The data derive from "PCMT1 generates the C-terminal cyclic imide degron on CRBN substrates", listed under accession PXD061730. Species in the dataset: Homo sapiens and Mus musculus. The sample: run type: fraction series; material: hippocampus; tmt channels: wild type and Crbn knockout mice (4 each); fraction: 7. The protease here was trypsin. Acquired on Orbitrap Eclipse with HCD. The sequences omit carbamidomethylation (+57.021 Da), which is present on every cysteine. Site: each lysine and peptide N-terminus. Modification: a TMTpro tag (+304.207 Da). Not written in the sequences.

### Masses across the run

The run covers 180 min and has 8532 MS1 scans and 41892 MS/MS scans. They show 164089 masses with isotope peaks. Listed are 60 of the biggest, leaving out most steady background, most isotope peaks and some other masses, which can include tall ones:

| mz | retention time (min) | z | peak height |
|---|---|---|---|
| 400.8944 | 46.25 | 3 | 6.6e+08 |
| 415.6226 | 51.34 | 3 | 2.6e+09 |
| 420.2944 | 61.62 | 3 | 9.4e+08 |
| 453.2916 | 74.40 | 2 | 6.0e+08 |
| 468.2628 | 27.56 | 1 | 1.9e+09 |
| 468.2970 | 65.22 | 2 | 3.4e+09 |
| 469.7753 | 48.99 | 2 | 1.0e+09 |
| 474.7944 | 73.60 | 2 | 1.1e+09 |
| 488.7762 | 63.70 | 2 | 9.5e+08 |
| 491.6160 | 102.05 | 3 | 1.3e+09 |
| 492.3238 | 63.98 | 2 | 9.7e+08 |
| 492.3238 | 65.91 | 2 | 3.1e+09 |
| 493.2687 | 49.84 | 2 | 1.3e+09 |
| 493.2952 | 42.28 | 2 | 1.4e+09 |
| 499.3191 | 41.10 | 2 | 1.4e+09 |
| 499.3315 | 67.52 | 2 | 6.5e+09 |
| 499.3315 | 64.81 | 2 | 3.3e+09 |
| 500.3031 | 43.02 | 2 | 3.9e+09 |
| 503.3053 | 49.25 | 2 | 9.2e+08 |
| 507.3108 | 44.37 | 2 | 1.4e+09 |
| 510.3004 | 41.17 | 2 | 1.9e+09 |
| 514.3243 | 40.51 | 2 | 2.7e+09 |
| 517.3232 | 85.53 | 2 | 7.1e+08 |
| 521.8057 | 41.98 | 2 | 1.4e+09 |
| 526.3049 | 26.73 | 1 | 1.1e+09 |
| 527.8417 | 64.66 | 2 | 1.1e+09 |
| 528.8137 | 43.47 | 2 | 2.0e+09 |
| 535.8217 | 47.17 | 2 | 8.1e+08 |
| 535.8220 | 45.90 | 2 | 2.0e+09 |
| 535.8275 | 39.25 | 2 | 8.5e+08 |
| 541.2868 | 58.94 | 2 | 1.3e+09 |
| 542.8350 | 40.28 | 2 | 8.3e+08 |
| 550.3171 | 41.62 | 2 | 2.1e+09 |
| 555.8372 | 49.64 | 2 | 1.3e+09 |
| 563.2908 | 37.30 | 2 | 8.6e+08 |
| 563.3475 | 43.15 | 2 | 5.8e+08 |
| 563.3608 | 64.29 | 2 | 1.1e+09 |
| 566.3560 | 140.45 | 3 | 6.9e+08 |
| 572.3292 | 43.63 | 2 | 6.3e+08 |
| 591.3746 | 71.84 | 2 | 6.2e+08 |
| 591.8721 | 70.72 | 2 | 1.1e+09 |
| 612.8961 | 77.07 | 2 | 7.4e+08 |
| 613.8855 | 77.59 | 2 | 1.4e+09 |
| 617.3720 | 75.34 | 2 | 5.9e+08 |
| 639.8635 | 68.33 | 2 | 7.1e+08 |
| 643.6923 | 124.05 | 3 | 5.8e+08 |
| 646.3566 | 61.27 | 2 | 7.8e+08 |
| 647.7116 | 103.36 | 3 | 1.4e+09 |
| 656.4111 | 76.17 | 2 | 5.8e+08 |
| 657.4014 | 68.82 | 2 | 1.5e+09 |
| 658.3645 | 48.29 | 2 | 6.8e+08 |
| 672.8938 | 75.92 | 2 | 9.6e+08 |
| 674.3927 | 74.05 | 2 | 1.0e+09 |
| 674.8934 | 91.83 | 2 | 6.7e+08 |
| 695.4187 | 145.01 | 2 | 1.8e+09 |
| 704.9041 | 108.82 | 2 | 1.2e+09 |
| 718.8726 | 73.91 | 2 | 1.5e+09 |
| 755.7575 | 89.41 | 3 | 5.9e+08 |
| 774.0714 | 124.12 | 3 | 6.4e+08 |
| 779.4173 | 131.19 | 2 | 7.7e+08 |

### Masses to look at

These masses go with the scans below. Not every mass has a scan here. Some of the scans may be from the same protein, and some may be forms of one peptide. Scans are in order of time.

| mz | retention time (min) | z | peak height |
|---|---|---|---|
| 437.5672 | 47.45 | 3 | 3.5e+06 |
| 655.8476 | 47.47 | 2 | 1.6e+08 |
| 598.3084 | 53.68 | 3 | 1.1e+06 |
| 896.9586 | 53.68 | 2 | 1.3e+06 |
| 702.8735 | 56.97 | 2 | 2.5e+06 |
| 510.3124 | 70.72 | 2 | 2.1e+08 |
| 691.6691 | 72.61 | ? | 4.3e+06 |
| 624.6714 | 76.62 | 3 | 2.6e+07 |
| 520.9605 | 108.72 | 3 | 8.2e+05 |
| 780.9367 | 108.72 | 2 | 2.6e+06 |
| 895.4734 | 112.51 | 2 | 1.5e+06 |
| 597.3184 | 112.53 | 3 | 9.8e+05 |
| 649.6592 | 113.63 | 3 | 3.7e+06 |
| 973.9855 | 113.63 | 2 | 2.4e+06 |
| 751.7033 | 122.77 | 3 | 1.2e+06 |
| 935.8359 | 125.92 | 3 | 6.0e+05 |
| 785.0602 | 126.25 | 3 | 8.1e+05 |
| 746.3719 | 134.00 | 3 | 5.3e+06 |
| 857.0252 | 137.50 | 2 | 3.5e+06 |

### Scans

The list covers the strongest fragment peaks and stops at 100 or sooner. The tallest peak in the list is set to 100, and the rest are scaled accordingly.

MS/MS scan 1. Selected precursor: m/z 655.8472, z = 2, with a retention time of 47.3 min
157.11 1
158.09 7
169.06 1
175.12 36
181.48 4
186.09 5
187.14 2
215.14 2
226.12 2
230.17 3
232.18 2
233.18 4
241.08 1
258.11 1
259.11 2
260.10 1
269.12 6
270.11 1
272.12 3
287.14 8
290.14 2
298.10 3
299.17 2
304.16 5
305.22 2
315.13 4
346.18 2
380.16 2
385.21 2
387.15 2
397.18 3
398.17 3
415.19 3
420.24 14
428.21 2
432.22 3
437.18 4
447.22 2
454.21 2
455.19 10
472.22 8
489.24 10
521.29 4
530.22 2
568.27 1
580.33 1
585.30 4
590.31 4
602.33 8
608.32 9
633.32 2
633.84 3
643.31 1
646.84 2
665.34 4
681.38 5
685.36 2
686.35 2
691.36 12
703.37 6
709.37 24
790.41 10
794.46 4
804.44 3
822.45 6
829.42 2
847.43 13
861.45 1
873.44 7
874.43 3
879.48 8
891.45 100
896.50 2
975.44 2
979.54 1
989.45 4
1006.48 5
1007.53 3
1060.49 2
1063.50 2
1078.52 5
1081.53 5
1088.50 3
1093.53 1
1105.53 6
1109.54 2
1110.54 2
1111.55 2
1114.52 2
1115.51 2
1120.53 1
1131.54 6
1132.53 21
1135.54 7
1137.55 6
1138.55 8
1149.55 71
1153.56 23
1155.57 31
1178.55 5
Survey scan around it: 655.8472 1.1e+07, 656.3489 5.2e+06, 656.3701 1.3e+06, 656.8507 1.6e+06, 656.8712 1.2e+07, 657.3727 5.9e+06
Matched peaks: y1 +R 175.12 | y2 +E 304.16 | y3 +Q 432.22 | y4 +G 489.24 | y5 +I 602.33 | y6 +T 703.37 | y7 +S 790.41 | y8 +T 891.45 | b1 +D 420.24 | b2 +T 521.29 | b3 +S 608.32 | b4 +T 709.37 | b5 +I 822.45 | b6 +G 879.48 | b7 +Q 1007.53 | y1-H2O 157.11 | y1-NH3 158.09 | y2-NH3 287.14 | y3-NH3 415.19 | y4-NH3 472.22 | y5-NH3 585.30 | y6-H2O 685.36 | y6-NH3 686.35 | y8-H2O 873.44 | y8-NH3 874.43 | b3-H2O 590.31 | b4-H2O 691.36 | b5-H2O 804.44 | a3 580.33 | a4 681.38 | a5 794.46 | a7 979.54 | p-H2O^2+ 646.84 | int. GQ 186.09 | int. TI-CO 187.14 | int. TI 215.14 | int. QE 258.11 | int. TST-H2O 272.12 | int. TST 290.14 | int. IGQ 299.17 | int. GQE 315.13 | int. IGQE 428.21 | intact tag 305.22
Suggested sequence: DTSTIGQER - confident, 99%

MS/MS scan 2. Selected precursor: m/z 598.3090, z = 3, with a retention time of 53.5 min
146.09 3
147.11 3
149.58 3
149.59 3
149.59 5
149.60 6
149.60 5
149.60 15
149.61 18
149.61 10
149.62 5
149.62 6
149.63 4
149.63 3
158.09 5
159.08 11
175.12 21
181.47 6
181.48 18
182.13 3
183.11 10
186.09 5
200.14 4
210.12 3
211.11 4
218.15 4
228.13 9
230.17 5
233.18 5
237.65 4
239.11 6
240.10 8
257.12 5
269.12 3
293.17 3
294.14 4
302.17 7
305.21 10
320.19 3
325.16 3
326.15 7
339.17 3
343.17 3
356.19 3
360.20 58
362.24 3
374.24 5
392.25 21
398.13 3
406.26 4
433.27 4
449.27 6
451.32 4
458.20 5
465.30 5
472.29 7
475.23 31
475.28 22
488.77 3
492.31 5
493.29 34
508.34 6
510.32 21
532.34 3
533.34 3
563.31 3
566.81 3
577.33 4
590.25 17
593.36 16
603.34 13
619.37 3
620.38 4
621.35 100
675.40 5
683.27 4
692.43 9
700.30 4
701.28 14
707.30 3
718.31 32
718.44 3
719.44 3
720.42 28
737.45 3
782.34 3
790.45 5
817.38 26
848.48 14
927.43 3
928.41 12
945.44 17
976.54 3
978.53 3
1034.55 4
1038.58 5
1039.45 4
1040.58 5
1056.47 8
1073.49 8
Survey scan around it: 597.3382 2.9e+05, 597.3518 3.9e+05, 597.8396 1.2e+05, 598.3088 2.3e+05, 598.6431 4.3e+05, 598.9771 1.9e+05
Matched peaks: y1 +R 175.12 | y3 +GQ 360.20 | y4 +D 475.23 | y5 +D 590.25 | y6 +Q 718.31 | y7 +V 817.38 | y8 +Q 945.44 | y9 +Q 1073.49 | b1 +S 392.25 | b2 +T 493.29 | b3 +Q 621.35 | b4 +V 720.42 | b5 +Q 848.48 | b6 +Q 976.54 | y1-NH3 158.09 | y3-NH3 343.17 | y4-NH3 458.20 | y6-H2O 700.30 | y6-NH3 701.28 | y8-H2O 927.43 | y8-NH3 928.41 | y9-NH3 1056.47 | b2-H2O 475.28 | b3-H2O 603.34 | a2 465.30 | a3 593.36 | a4 692.43 | int. GQ 186.09 | int. QV-CO 200.14 | int. QV 228.13 | int. QQ 257.12 | int. QVQ 356.19 | intact tag 305.21
Suggested sequence: STQVQQVQDDGQR - confident, 99%

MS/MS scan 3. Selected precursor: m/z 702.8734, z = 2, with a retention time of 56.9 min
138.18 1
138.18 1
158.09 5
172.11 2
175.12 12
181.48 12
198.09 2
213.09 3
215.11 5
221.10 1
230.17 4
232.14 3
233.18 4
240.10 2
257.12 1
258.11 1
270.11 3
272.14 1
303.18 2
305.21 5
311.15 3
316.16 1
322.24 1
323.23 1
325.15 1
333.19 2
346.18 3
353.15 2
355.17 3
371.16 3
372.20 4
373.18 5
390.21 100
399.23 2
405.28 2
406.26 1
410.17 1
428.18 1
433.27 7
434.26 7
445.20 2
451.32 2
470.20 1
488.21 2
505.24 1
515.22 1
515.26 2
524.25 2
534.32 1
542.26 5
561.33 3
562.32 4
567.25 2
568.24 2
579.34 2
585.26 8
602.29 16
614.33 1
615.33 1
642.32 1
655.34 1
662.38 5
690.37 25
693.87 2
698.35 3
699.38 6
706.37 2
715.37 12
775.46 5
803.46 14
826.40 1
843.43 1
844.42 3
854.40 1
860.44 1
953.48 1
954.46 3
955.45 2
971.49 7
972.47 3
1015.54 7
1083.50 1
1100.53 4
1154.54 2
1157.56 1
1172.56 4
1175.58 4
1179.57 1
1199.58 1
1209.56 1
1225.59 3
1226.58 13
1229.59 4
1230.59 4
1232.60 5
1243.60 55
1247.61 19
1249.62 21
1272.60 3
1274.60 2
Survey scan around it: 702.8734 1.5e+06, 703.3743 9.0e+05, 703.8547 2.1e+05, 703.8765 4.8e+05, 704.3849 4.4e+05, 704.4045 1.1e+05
Matched peaks: y1 +R 175.12 | y2 +G 232.14 | y3 +T 333.19 | y4 +G 390.21 | y5 +D 505.24 | y6 +P 602.29 | y7 +L 715.37 | y8 +Q 843.43 | y9 +Q 971.49 | b1 +Q(deam) 434.26 | b2 +Q 562.32 | b3 +Q 690.37 | b4 +L 803.46 | b6 +PD 1015.54 | y1-NH3 158.09 | y2-NH3 215.11 | y3-NH3 316.16 | y4-H2O 372.20 | y4-NH3 373.18 | y5-NH3 488.21 | y6-NH3 585.26 | y7-NH3 698.35 | y8-NH3 826.40 | y9-H2O 953.48 | y9-NH3 954.46 | a1 406.26 | a2 534.32 | a3 662.38 | a4 775.46 | p-H2O^2+ 693.87 | int. PD 213.09 | int. QQ 257.12 | int. PDG 270.11 | int. PDGT 371.16 | int. PDGTG 428.18 | intact tag 305.21
Suggested sequence: Q(deam)QQLPDGTGR - leaning, 80%; QQQ(deam)LPDGTGR - doubtful, 10%; QQ(deam)QLPDGTGR - doubtful, 5%
These differ only in where the modification sits.

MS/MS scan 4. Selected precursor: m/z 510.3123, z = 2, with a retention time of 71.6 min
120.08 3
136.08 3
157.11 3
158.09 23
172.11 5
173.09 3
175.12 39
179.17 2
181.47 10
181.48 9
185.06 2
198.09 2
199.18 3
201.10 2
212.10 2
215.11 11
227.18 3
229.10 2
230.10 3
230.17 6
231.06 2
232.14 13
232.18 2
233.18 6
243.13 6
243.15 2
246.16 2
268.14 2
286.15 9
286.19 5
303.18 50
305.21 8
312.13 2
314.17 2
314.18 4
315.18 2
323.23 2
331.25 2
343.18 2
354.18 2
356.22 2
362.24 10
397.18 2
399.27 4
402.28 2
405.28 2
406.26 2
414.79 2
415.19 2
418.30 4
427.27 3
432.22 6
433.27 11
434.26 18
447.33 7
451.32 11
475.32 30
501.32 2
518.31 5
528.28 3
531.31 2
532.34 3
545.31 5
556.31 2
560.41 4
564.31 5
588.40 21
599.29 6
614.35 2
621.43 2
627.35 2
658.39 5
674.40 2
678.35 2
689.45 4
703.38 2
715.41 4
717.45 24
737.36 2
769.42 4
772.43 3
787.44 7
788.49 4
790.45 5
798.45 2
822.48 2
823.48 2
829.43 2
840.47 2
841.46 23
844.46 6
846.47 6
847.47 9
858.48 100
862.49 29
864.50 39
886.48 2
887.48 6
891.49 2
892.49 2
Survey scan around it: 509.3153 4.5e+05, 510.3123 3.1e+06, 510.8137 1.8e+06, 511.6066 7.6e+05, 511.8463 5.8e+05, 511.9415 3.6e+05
Matched peaks: y1 +R 175.12 | y2 +G 232.14 | y3 +A 303.18 | y4 +E 432.22 | y5 +L 545.31 | y6 +L 658.39 | b1 +G 362.24 | b2 +L 475.32 | b3 +L 588.40 | b4 +E 717.45 | b5 +A 788.49 | y1-H2O 157.11 | y1-NH3 158.09 | y2-NH3 215.11 | y3-NH3 286.15 | y4-NH3 415.19 | y5-NH3 528.28 | a2 447.33 | a3 560.41 | a4 689.45 | int. LEA 314.17 | int. LLE 356.22 | intact tag 305.21
Suggested sequence: GLLEAGR - confident, 99%

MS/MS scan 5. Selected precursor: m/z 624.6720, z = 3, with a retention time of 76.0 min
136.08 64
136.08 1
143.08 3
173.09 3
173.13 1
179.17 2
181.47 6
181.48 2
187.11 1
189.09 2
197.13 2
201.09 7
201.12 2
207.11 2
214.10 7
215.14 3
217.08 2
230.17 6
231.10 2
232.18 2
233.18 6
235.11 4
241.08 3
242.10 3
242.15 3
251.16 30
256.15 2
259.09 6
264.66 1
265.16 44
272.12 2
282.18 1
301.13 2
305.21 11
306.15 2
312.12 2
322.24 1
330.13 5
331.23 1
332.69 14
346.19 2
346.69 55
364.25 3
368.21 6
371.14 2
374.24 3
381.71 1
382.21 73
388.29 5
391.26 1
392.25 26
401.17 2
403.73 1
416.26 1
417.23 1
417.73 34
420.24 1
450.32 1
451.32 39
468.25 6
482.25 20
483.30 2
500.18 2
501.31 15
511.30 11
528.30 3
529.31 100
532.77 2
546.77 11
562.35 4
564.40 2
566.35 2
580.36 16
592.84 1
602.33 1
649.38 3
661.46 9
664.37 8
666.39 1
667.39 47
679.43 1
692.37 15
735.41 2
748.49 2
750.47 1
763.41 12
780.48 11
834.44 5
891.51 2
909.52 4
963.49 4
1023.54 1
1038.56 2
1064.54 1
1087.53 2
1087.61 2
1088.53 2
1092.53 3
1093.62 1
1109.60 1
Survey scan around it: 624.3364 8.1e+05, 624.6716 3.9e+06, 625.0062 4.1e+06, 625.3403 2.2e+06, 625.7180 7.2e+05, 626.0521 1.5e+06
Matched peaks: y1 +K 451.32 | y2 +E 580.36 | y3 +S 667.39 | y4 +I 780.48 | y5 +E 909.52 | y6 +E 1038.56 | y7 +A 1109.60 | b1 +S 392.25 | b2 +H 529.31 | b2^2+ 265.16 | b3 +Y 692.37 | b3^2+ 346.69 | b4 +A 763.41 | b4^2+ 382.21 | b5 +A 834.44 | b5^2+ 417.73 | b6 +E 963.49 | b6^2+ 482.25 | b7 +E 1092.53 | b7^2+ 546.77 | y2-H2O 562.35 | y3-H2O 649.38 | y5-H2O 891.51 | b2-H2O 511.30 | b2-H2O^2+ 256.15 | a1 364.25 | a2 501.31 | a3 664.37 | a4 735.41 | a7 1064.54 | int. AA 143.08 | int. AE-CO 173.09 | int. IS-CO 173.13 | int. SE-CO 189.09 | int. AE 201.09 | int. IS 201.12 | int. YA-CO 207.11 | int. SE 217.08 | int. EE-CO 231.10 | int. YA 235.11 | int. EE-H2O 241.08 | int. EE 259.09 | int. AAE 272.12 | int. HY 301.13 | int. YAA 306.15 | int. AEE-H2O 312.12 | int. AEE 330.13 | int. AAEE 401.17 | Y immonium 136.08 | intact tag 305.21
Suggested sequence: SHYAAEEISEK - confident, 99%

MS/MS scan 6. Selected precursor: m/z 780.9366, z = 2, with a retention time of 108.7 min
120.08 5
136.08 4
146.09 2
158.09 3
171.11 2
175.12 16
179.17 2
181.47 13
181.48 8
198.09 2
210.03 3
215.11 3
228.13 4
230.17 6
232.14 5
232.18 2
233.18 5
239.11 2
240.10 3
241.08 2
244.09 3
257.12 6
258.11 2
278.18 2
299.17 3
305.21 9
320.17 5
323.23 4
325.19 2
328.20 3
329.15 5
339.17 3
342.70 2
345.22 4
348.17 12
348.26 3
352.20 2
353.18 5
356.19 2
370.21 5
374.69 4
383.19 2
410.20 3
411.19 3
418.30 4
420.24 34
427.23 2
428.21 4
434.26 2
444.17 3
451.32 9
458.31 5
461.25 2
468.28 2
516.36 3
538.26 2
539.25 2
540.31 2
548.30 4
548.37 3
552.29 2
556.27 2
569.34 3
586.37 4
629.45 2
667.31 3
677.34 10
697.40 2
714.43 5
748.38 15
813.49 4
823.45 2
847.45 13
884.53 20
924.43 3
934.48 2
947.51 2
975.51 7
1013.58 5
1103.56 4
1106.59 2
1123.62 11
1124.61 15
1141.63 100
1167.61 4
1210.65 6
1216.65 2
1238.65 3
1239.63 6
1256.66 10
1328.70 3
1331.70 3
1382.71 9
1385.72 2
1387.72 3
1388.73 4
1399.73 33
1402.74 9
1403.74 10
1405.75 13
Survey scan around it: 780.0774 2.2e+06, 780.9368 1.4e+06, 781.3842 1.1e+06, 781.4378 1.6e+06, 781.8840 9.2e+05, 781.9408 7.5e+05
Matched peaks: y1 +R 175.12 | y2 +G 232.14 | y3 +L 345.22 | y4 +L 458.31 | y5 +Q 586.37 | y6 +Q 714.43 | y7 +V 813.49 | y8 +A 884.53 | y9 +E 1013.58 | y10 +Q 1141.63 | b1 +N(deam) 420.24 | b2 +Q 548.30 | b3 +E 677.34 | b4 +A 748.38 | b5 +V 847.45 | b6 +Q 975.51 | b7 +Q 1103.56 | b8 +L 1216.65 | y1-NH3 158.09 | y2-NH3 215.11 | y3-NH3 328.20 | y5-NH3 569.34 | y6-NH3 697.40 | y8-NH3^2+ 434.26 | y10-H2O 1123.62 | y10-NH3 1124.61 | a6 947.51 | int. AV 171.11 | int. VQ 228.13 | int. QE-H2O 240.10 | int. QQ 257.12 | int. QE 258.11 | int. AVQ 299.17 | int. QEA 329.15 | int. VQQ 356.19 | int. QQL 370.21 | int. AVQQ 427.23 | int. QEAV 428.21 | intact tag 305.21
Suggested sequence: N(deam)QEAVQQLLGR - confident, 99%

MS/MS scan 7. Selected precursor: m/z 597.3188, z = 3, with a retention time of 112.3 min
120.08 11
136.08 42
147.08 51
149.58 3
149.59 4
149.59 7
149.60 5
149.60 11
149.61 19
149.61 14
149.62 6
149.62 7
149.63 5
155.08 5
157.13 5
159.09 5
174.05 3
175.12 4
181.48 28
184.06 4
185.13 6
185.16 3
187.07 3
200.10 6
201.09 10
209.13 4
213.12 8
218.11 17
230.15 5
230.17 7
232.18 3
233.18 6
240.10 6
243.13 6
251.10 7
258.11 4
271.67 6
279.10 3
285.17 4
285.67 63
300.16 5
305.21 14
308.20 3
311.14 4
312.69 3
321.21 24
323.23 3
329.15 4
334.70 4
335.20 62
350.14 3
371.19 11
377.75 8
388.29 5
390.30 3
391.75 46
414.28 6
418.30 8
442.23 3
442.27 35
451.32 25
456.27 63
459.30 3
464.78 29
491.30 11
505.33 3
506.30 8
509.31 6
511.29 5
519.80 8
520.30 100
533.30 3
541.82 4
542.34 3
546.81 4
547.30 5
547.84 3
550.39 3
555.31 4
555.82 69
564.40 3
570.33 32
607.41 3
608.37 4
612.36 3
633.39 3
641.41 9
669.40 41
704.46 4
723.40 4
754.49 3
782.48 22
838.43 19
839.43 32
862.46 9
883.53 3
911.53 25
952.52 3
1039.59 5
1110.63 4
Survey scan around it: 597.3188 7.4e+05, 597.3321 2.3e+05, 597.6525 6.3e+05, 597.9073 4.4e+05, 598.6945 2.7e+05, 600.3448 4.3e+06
Matched peaks: y1 +Q 147.08 | y2 +A 218.11 | b1 +H 442.27 | b2 +Q 570.33 | b2^2+ 285.67 | b3 +V 669.40 | b3^2+ 335.20 | b4 +L 782.48 | b4^2+ 391.75 | b5 +E 911.53 | b5^2+ 456.27 | b6 +Q 1039.59 | b6^2+ 520.30 | b7 +A 1110.63 | b7^2+ 555.82 | b8^2+ +L 612.36 | y2-H2O 200.10 | y2-NH3 201.09 | b6-H2O^2+ 511.29 | b7-H2O^2+ 546.81 | b7-NH3^2+ 547.30 | a1 414.28 | a2 542.34 | a3 641.41 | a4 754.49 | a5 883.53 | int. AL-CO 157.13 | int. AL 185.13 | int. AD 187.07 | int. EQ-H2O 240.10 | int. LE 243.13 | int. DY-CO 251.10 | int. EQ 258.11 | int. DY 279.10 | int. LAD 300.16 | int. EQA-H2O 311.14 | int. EQA 329.15 | int. ADY 350.14 | int. LEQ 371.19 | int. LEQA 442.23 | Y immonium 136.08 | intact tag 305.21
Suggested sequence: HQVLEQALADYAQ - confident, 99%

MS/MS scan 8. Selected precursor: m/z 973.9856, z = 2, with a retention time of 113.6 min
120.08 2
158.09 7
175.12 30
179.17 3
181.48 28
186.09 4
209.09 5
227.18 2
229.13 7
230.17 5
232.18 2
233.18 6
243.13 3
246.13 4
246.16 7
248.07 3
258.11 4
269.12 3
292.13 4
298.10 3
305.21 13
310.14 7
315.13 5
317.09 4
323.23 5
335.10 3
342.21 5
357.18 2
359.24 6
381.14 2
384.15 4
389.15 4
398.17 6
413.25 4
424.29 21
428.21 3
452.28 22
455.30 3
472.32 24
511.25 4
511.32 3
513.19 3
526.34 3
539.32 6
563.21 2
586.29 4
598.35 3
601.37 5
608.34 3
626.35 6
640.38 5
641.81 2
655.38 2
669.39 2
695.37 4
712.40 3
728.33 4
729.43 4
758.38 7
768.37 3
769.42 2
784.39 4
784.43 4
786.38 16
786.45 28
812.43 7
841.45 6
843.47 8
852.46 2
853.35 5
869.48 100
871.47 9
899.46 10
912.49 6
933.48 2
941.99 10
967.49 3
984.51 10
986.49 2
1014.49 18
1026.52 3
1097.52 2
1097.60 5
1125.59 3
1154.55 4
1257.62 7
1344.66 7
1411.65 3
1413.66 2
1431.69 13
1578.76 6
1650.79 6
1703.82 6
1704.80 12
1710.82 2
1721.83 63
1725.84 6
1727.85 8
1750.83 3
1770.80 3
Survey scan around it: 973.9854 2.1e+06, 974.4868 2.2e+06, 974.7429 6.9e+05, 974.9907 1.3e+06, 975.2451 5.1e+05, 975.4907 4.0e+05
Matched peaks: y1 +R 175.12 | y2 +A 246.16 | y3 +L 359.24 | y4 +L 472.32 | y5 +E 601.37 | y6 +Q 729.43 | y7 +G 786.45 | y8 +M(ox) 933.48 | b1 +F 452.28 | b2 +S 539.32 | b3 +S 626.35 | b4 +C 786.38 | b5 +I 899.46 | b6 +D 1014.49 | y1-NH3 158.09 | y2-NH3 229.13 | y3-NH3 342.21 | y4-NH3 455.30 | y6-NH3 712.40 | y7-NH3 769.42 | y8-CH4SO 869.48 | y9-CH4SO 984.51 | y10-CH4SO 1097.60 | y11-CH4SO 1257.62 | y12-CH4SO 1344.66 | y13-CH4SO 1431.69 | b3-H2O 608.34 | b4-H2O 768.37 | b7-CH4SO 1097.52 | b8-CH4SO 1154.55 | b10-CH4SO 1411.65 | a1 424.29 | a2 511.32 | a3 598.35 | a4 758.38 | a5 871.47 | a6 986.49 | p-CH4SO^2+ 941.99 | int. GQE 315.13 | int. SSC-H2O 317.09 | int. SSC 335.10 | int. CID 389.15 | int. GQEL 428.21 | F immonium 120.08 | intact tag 305.21
Suggested sequence: FSSCIDM(ox)GQELLAR - confident, 99%

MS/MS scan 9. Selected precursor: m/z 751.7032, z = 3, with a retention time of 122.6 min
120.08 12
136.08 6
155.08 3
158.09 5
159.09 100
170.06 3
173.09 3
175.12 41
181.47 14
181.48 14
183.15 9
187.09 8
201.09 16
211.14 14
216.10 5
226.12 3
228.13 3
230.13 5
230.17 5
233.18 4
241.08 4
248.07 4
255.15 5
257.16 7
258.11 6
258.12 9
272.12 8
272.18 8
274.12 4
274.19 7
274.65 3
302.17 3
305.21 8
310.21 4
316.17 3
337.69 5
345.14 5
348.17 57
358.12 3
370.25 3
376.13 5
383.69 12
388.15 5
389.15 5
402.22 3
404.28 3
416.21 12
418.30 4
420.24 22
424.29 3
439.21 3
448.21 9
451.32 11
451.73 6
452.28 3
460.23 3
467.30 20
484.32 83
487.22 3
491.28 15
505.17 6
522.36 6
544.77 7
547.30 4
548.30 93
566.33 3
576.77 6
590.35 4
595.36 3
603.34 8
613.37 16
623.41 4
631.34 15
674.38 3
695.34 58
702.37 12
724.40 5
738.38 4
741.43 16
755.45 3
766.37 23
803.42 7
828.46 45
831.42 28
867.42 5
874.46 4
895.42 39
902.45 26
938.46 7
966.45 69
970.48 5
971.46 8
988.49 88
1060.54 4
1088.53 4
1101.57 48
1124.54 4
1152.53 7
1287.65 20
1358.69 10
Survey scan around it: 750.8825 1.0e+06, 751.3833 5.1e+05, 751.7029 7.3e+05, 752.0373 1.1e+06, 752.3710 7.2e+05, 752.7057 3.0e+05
Matched peaks: y1 +R 175.12 | y2 +V 274.19 | y4 +PL 484.32 | y5 +E 613.37 | y6 +Q 741.43 | y7 +S 828.46 | y8 +C 988.49 | y9 +L 1101.57 | y10 +W 1287.65 | y11 +A 1358.69 | b1 +D 420.24 | b2 +A 491.28 | b3 +G 548.30 | b4 +M(ox) 695.34 | b5 +A 766.37 | b6 +E 895.42 | b7 +A 966.45 | b8 +W 1152.53 | y1-NH3 158.09 | y2-NH3 257.16 | y3-NH3 370.25 | y4-NH3 467.30 | y5-H2O 595.36 | y6-NH3 724.40 | y8-H2O 970.48 | y8-NH3 971.46 | b4-CH4SO 631.34 | b5-CH4SO 702.37 | b6-CH4SO 831.42 | b7-CH4SO 902.45 | b8-CH4SO 1088.53 | a5 738.38 | a6 867.42 | a7 938.46 | a8 1124.54 | int. AE-CO 173.09 | int. PL-CO 183.15 | int. AE 201.09 | int. PL 211.14 | int. SQ 216.10 | int. AW-CO 230.13 | int. CS 248.07 | int. QE 258.11 | int. AW 258.12 | int. AEA 272.12 | int. LC 274.12 | int. PLV 310.21 | int. SQE 345.14 | int. CSQ-H2O 358.12 | int. CSQ 376.13 | int. CSQE 505.17 | W immonium 159.09 | intact tag 305.21
Suggested sequence: DAGM(ox)AEAWLCSQEPLVR - confident, 99%

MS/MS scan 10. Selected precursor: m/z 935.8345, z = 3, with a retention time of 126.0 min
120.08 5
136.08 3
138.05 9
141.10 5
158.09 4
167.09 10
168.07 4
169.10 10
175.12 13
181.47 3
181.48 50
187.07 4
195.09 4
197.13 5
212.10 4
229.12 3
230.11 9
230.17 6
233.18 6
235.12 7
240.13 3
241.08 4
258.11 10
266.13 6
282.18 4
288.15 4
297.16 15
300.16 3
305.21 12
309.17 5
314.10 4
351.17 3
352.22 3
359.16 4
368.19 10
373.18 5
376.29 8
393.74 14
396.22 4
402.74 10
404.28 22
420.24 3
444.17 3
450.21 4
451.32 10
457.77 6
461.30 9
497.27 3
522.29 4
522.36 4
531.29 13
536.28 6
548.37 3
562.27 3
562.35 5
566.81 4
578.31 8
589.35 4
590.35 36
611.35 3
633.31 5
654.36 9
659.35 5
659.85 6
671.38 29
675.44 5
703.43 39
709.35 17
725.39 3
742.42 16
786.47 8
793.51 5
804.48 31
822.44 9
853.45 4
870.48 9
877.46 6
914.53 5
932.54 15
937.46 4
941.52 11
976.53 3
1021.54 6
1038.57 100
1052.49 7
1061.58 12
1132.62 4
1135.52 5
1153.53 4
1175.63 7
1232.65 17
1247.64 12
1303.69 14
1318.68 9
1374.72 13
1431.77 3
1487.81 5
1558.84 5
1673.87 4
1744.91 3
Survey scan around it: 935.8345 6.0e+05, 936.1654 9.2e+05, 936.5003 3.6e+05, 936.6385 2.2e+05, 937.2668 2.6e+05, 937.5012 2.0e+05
Matched peaks: y1 +R 175.12 | y6 671.38 | y7 +A 742.42 | y8 +Q 870.48 | y9 +A 941.52 | y10 +P 1038.57 | y11 +H 1175.63 | y12 +G 1232.65 | y13 +A 1303.69 | y14 +A 1374.72 | y15 +L 1487.81 | y16 +A 1558.84 | y17 +N(deam) 1673.87 | y18 +A 1744.91 | b1 +V 404.28 | b2 +G 461.30 | b3 +E 590.35 | b4 +L 703.43 | b5 +T 804.48 | b6 +Q 932.54 | b7 +E 1061.58 | b8 +A 1132.62 | b9 +N(deam) 1247.64 | b10 +A 1318.68 | b11 +L 1431.77 | y1-NH3 158.09 | y3-NH3 373.18 | y6-NH3 654.36 | y7-NH3 725.39 | y8-NH3 853.45 | y10-NH3 1021.54 | b5-H2O 786.47 | b6-H2O 914.53 | a1 376.29 | a3 562.35 | a4 675.44 | int. PA-CO 141.10 | int. GH-CO 167.09 | int. PA 169.10 | int. GE 187.07 | int. GH 195.09 | int. TQ-H2O 212.10 | int. TQ 230.11 | int. HP 235.12 | int. APA 240.13 | int. QE 258.11 | int. AGH 266.13 | int. PAI 282.18 | int. PAQ 297.16 | int. GEL 300.16 | int. TQE 359.16 | int. PAQA 368.19 | int. PAIN 396.22 | int. QEAN(deam) 444.17 | int. PAINT 497.27 | int. PAQAPA 536.28 | intact tag 305.21
Suggested sequence: VGELTQEAN(deam)ALAAGHPAQAPAINTR - confident, 99%

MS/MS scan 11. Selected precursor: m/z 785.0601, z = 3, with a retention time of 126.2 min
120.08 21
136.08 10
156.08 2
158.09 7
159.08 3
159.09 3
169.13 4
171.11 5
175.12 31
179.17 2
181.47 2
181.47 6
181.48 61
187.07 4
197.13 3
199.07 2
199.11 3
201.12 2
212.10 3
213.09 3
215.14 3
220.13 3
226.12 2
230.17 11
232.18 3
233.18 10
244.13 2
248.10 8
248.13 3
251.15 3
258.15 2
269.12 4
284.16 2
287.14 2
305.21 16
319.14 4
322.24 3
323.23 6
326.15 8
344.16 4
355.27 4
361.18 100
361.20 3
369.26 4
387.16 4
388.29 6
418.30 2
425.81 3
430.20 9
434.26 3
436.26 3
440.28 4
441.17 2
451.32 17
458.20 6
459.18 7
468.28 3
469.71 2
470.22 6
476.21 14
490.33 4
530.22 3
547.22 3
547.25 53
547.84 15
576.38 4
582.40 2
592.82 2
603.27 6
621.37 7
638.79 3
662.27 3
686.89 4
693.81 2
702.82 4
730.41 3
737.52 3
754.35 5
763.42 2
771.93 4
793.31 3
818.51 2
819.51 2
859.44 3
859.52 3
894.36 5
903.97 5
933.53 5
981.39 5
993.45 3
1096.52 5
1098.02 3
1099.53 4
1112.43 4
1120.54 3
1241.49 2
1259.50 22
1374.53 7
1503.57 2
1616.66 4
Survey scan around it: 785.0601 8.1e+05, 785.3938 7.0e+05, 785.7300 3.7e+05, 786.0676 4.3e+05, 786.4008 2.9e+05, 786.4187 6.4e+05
Matched peaks: y1 +R 175.12 | y3 +GE 361.18 | y4 +N(deam) 476.21 | y5 +A 547.25 | y6 +D 662.27 | y7 +M 793.31 | y8 +T 894.36 | y9 +S 981.39 | y10 +M 1112.43 | y11 +F 1259.50 | y12 +D 1374.53 | y13 +E 1503.57 | y14 +L 1616.66 | b1 +K 737.52 | b1^2+ 369.26 | b2^2+ +L 425.81 | b3^2+ +E 490.33 | b4^2+ +D 547.84 | b5^2+ +F 621.37 | b6^2+ +M 686.89 | b7^2+ +S 730.41 | b10^2+ +TMD 903.97 | y1-NH3 158.09 | y2-NH3 287.14 | y3-NH3 344.16 | y4-H2O 458.20 | y4-NH3 459.18 | y5-NH3 530.22 | y11-H2O 1241.49 | b8-H2O^2+ 771.93 | int. DA-CO 159.08 | int. DA 187.07 | F immonium 120.08 | intact tag 305.21
Suggested sequence: KLEDFMSTMDAN(deam)GER - confident, 99%

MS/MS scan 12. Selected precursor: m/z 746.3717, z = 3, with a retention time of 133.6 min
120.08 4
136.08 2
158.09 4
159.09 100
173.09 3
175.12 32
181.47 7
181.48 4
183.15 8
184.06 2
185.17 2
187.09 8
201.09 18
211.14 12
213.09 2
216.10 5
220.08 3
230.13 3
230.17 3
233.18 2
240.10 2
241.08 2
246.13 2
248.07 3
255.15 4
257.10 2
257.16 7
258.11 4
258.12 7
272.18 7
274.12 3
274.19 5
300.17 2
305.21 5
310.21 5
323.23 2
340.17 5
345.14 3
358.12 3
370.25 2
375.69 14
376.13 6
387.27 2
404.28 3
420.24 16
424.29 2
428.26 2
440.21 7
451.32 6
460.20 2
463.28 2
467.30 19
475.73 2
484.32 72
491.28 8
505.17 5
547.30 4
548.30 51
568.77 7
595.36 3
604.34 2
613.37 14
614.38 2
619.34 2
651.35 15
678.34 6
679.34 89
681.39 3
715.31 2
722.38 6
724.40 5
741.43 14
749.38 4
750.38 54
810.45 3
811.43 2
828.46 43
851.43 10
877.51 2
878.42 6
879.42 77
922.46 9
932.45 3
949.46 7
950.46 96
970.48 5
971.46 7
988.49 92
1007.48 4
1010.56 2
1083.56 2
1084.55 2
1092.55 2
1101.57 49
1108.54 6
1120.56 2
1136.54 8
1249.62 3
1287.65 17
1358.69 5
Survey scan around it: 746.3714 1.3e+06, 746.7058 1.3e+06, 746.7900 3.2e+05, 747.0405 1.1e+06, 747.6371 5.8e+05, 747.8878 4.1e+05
Compared with scan 9, the neutral mass is about 15.99 Da lighter. Recurring here: that scan's y4, y5, y6, y7, y8, y9, y10 and y11. Moved by the same mass: scan 9's b4 to 679.34, b5 to 750.38, b6 to 879.42, b7 to 950.46, b8 to 1136.54.
Matched peaks: y1 +R 175.12 | y2 +V 274.19 | y3 +L 387.27 | y4 +P 484.32 | y5 +E 613.37 | y6 +Q 741.43 | y7 +S 828.46 | y8 +C 988.49 | y9 +L 1101.57 | y10 +W 1287.65 | y11 +A 1358.69 | b1 +D 420.24 | b2 +A 491.28 | b3 +G 548.30 | b4 +M 679.34 | b5 +A 750.38 | b6 +E 879.42 | b7 +A 950.46 | b8 +W 1136.54 | b9 +L 1249.62 | y1-NH3 158.09 | y2-NH3 257.16 | y3-NH3 370.25 | y4-NH3 467.30 | y5-H2O 595.36 | y6-NH3 724.40 | y7-H2O 810.45 | y7-NH3 811.43 | y8-H2O 970.48 | y8-NH3 971.46 | y9-H2O 1083.56 | y9-NH3 1084.55 | b7-H2O 932.45 | a2 463.28 | a4 651.35 | a5 722.38 | a6 851.43 | a7 922.46 | a8 1108.54 | int. AE-CO 173.09 | int. PL-CO 183.15 | int. AE 201.09 | int. PL 211.14 | int. SQ 216.10 | int. CS-CO 220.08 | int. AW-CO 230.13 | int. QE-H2O 240.10 | int. LC-CO 246.13 | int. CS 248.07 | int. QE 258.11 | int. AW 258.12 | int. WL-CO 272.18 | int. LC 274.12 | int. WL 300.17 | int. PLV 310.21 | int. SQE 345.14 | int. CSQ-H2O 358.12 | int. CSQ 376.13 | int. WLC 460.20 | int. CSQE 505.17 | W immonium 159.09 | intact tag 305.21
Suggested sequence: DAGMAEAWLCSQEPLVR - confident, 99%

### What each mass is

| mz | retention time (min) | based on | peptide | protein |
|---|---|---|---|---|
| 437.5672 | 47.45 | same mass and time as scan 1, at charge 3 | DTSTIGQER | Sptbn2 |
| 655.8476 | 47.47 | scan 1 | DTSTIGQER | Sptbn2 |
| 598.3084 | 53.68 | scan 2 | STQVQQVQDDGQR | Sptbn2 |
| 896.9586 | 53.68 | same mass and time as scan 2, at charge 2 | STQVQQVQDDGQR | Sptbn2 |
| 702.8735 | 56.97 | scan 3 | Q(deam)QQLPDGTGR (site uncertain) | Sptbn2 |
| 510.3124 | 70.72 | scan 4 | GLLEAGR | Sptbn2 |
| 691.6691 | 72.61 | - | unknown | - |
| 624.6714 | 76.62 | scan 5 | SHYAAEEISEK | Sptbn2 |
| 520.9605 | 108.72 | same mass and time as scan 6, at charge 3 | N(deam)QEAVQQLLGR | Sptbn2 |
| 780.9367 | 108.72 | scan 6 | N(deam)QEAVQQLLGR | Sptbn2 |
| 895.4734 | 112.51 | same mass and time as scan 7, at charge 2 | HQVLEQALADYAQ | Sptbn2 |
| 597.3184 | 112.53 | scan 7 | HQVLEQALADYAQ | Sptbn2 |
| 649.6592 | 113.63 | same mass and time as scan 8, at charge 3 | FSSCIDM(ox)GQELLAR | Sptbn2 |
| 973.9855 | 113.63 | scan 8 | FSSCIDM(ox)GQELLAR | Sptbn2 |
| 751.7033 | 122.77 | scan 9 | DAGM(ox)AEAWLCSQEPLVR | Sptbn2 |
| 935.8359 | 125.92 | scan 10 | VGELTQEAN(deam)ALAAGHPAQAPAINTR | Sptbn2 |
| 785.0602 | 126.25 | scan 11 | KLEDFMSTMDAN(deam)GER | Sptbn2 |
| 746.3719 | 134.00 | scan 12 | DAGMAEAWLCSQEPLVR | Sptbn2 |
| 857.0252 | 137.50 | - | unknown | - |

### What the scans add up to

- Scans 1, 2, 3, 4, 5, 6, 7, 8, 9, 10, 11 and 12: 11 peptides of Spectrin beta chain (Sptbn2, Q68FG2). These scans cover residues 1015-1039, 1213-1227, 1230-1236, 1263-1273, 1630-1642, 1742-1750, 1821-1830, 1853-1865, 1963-1987 and 2021-2037 of its 2388 residues.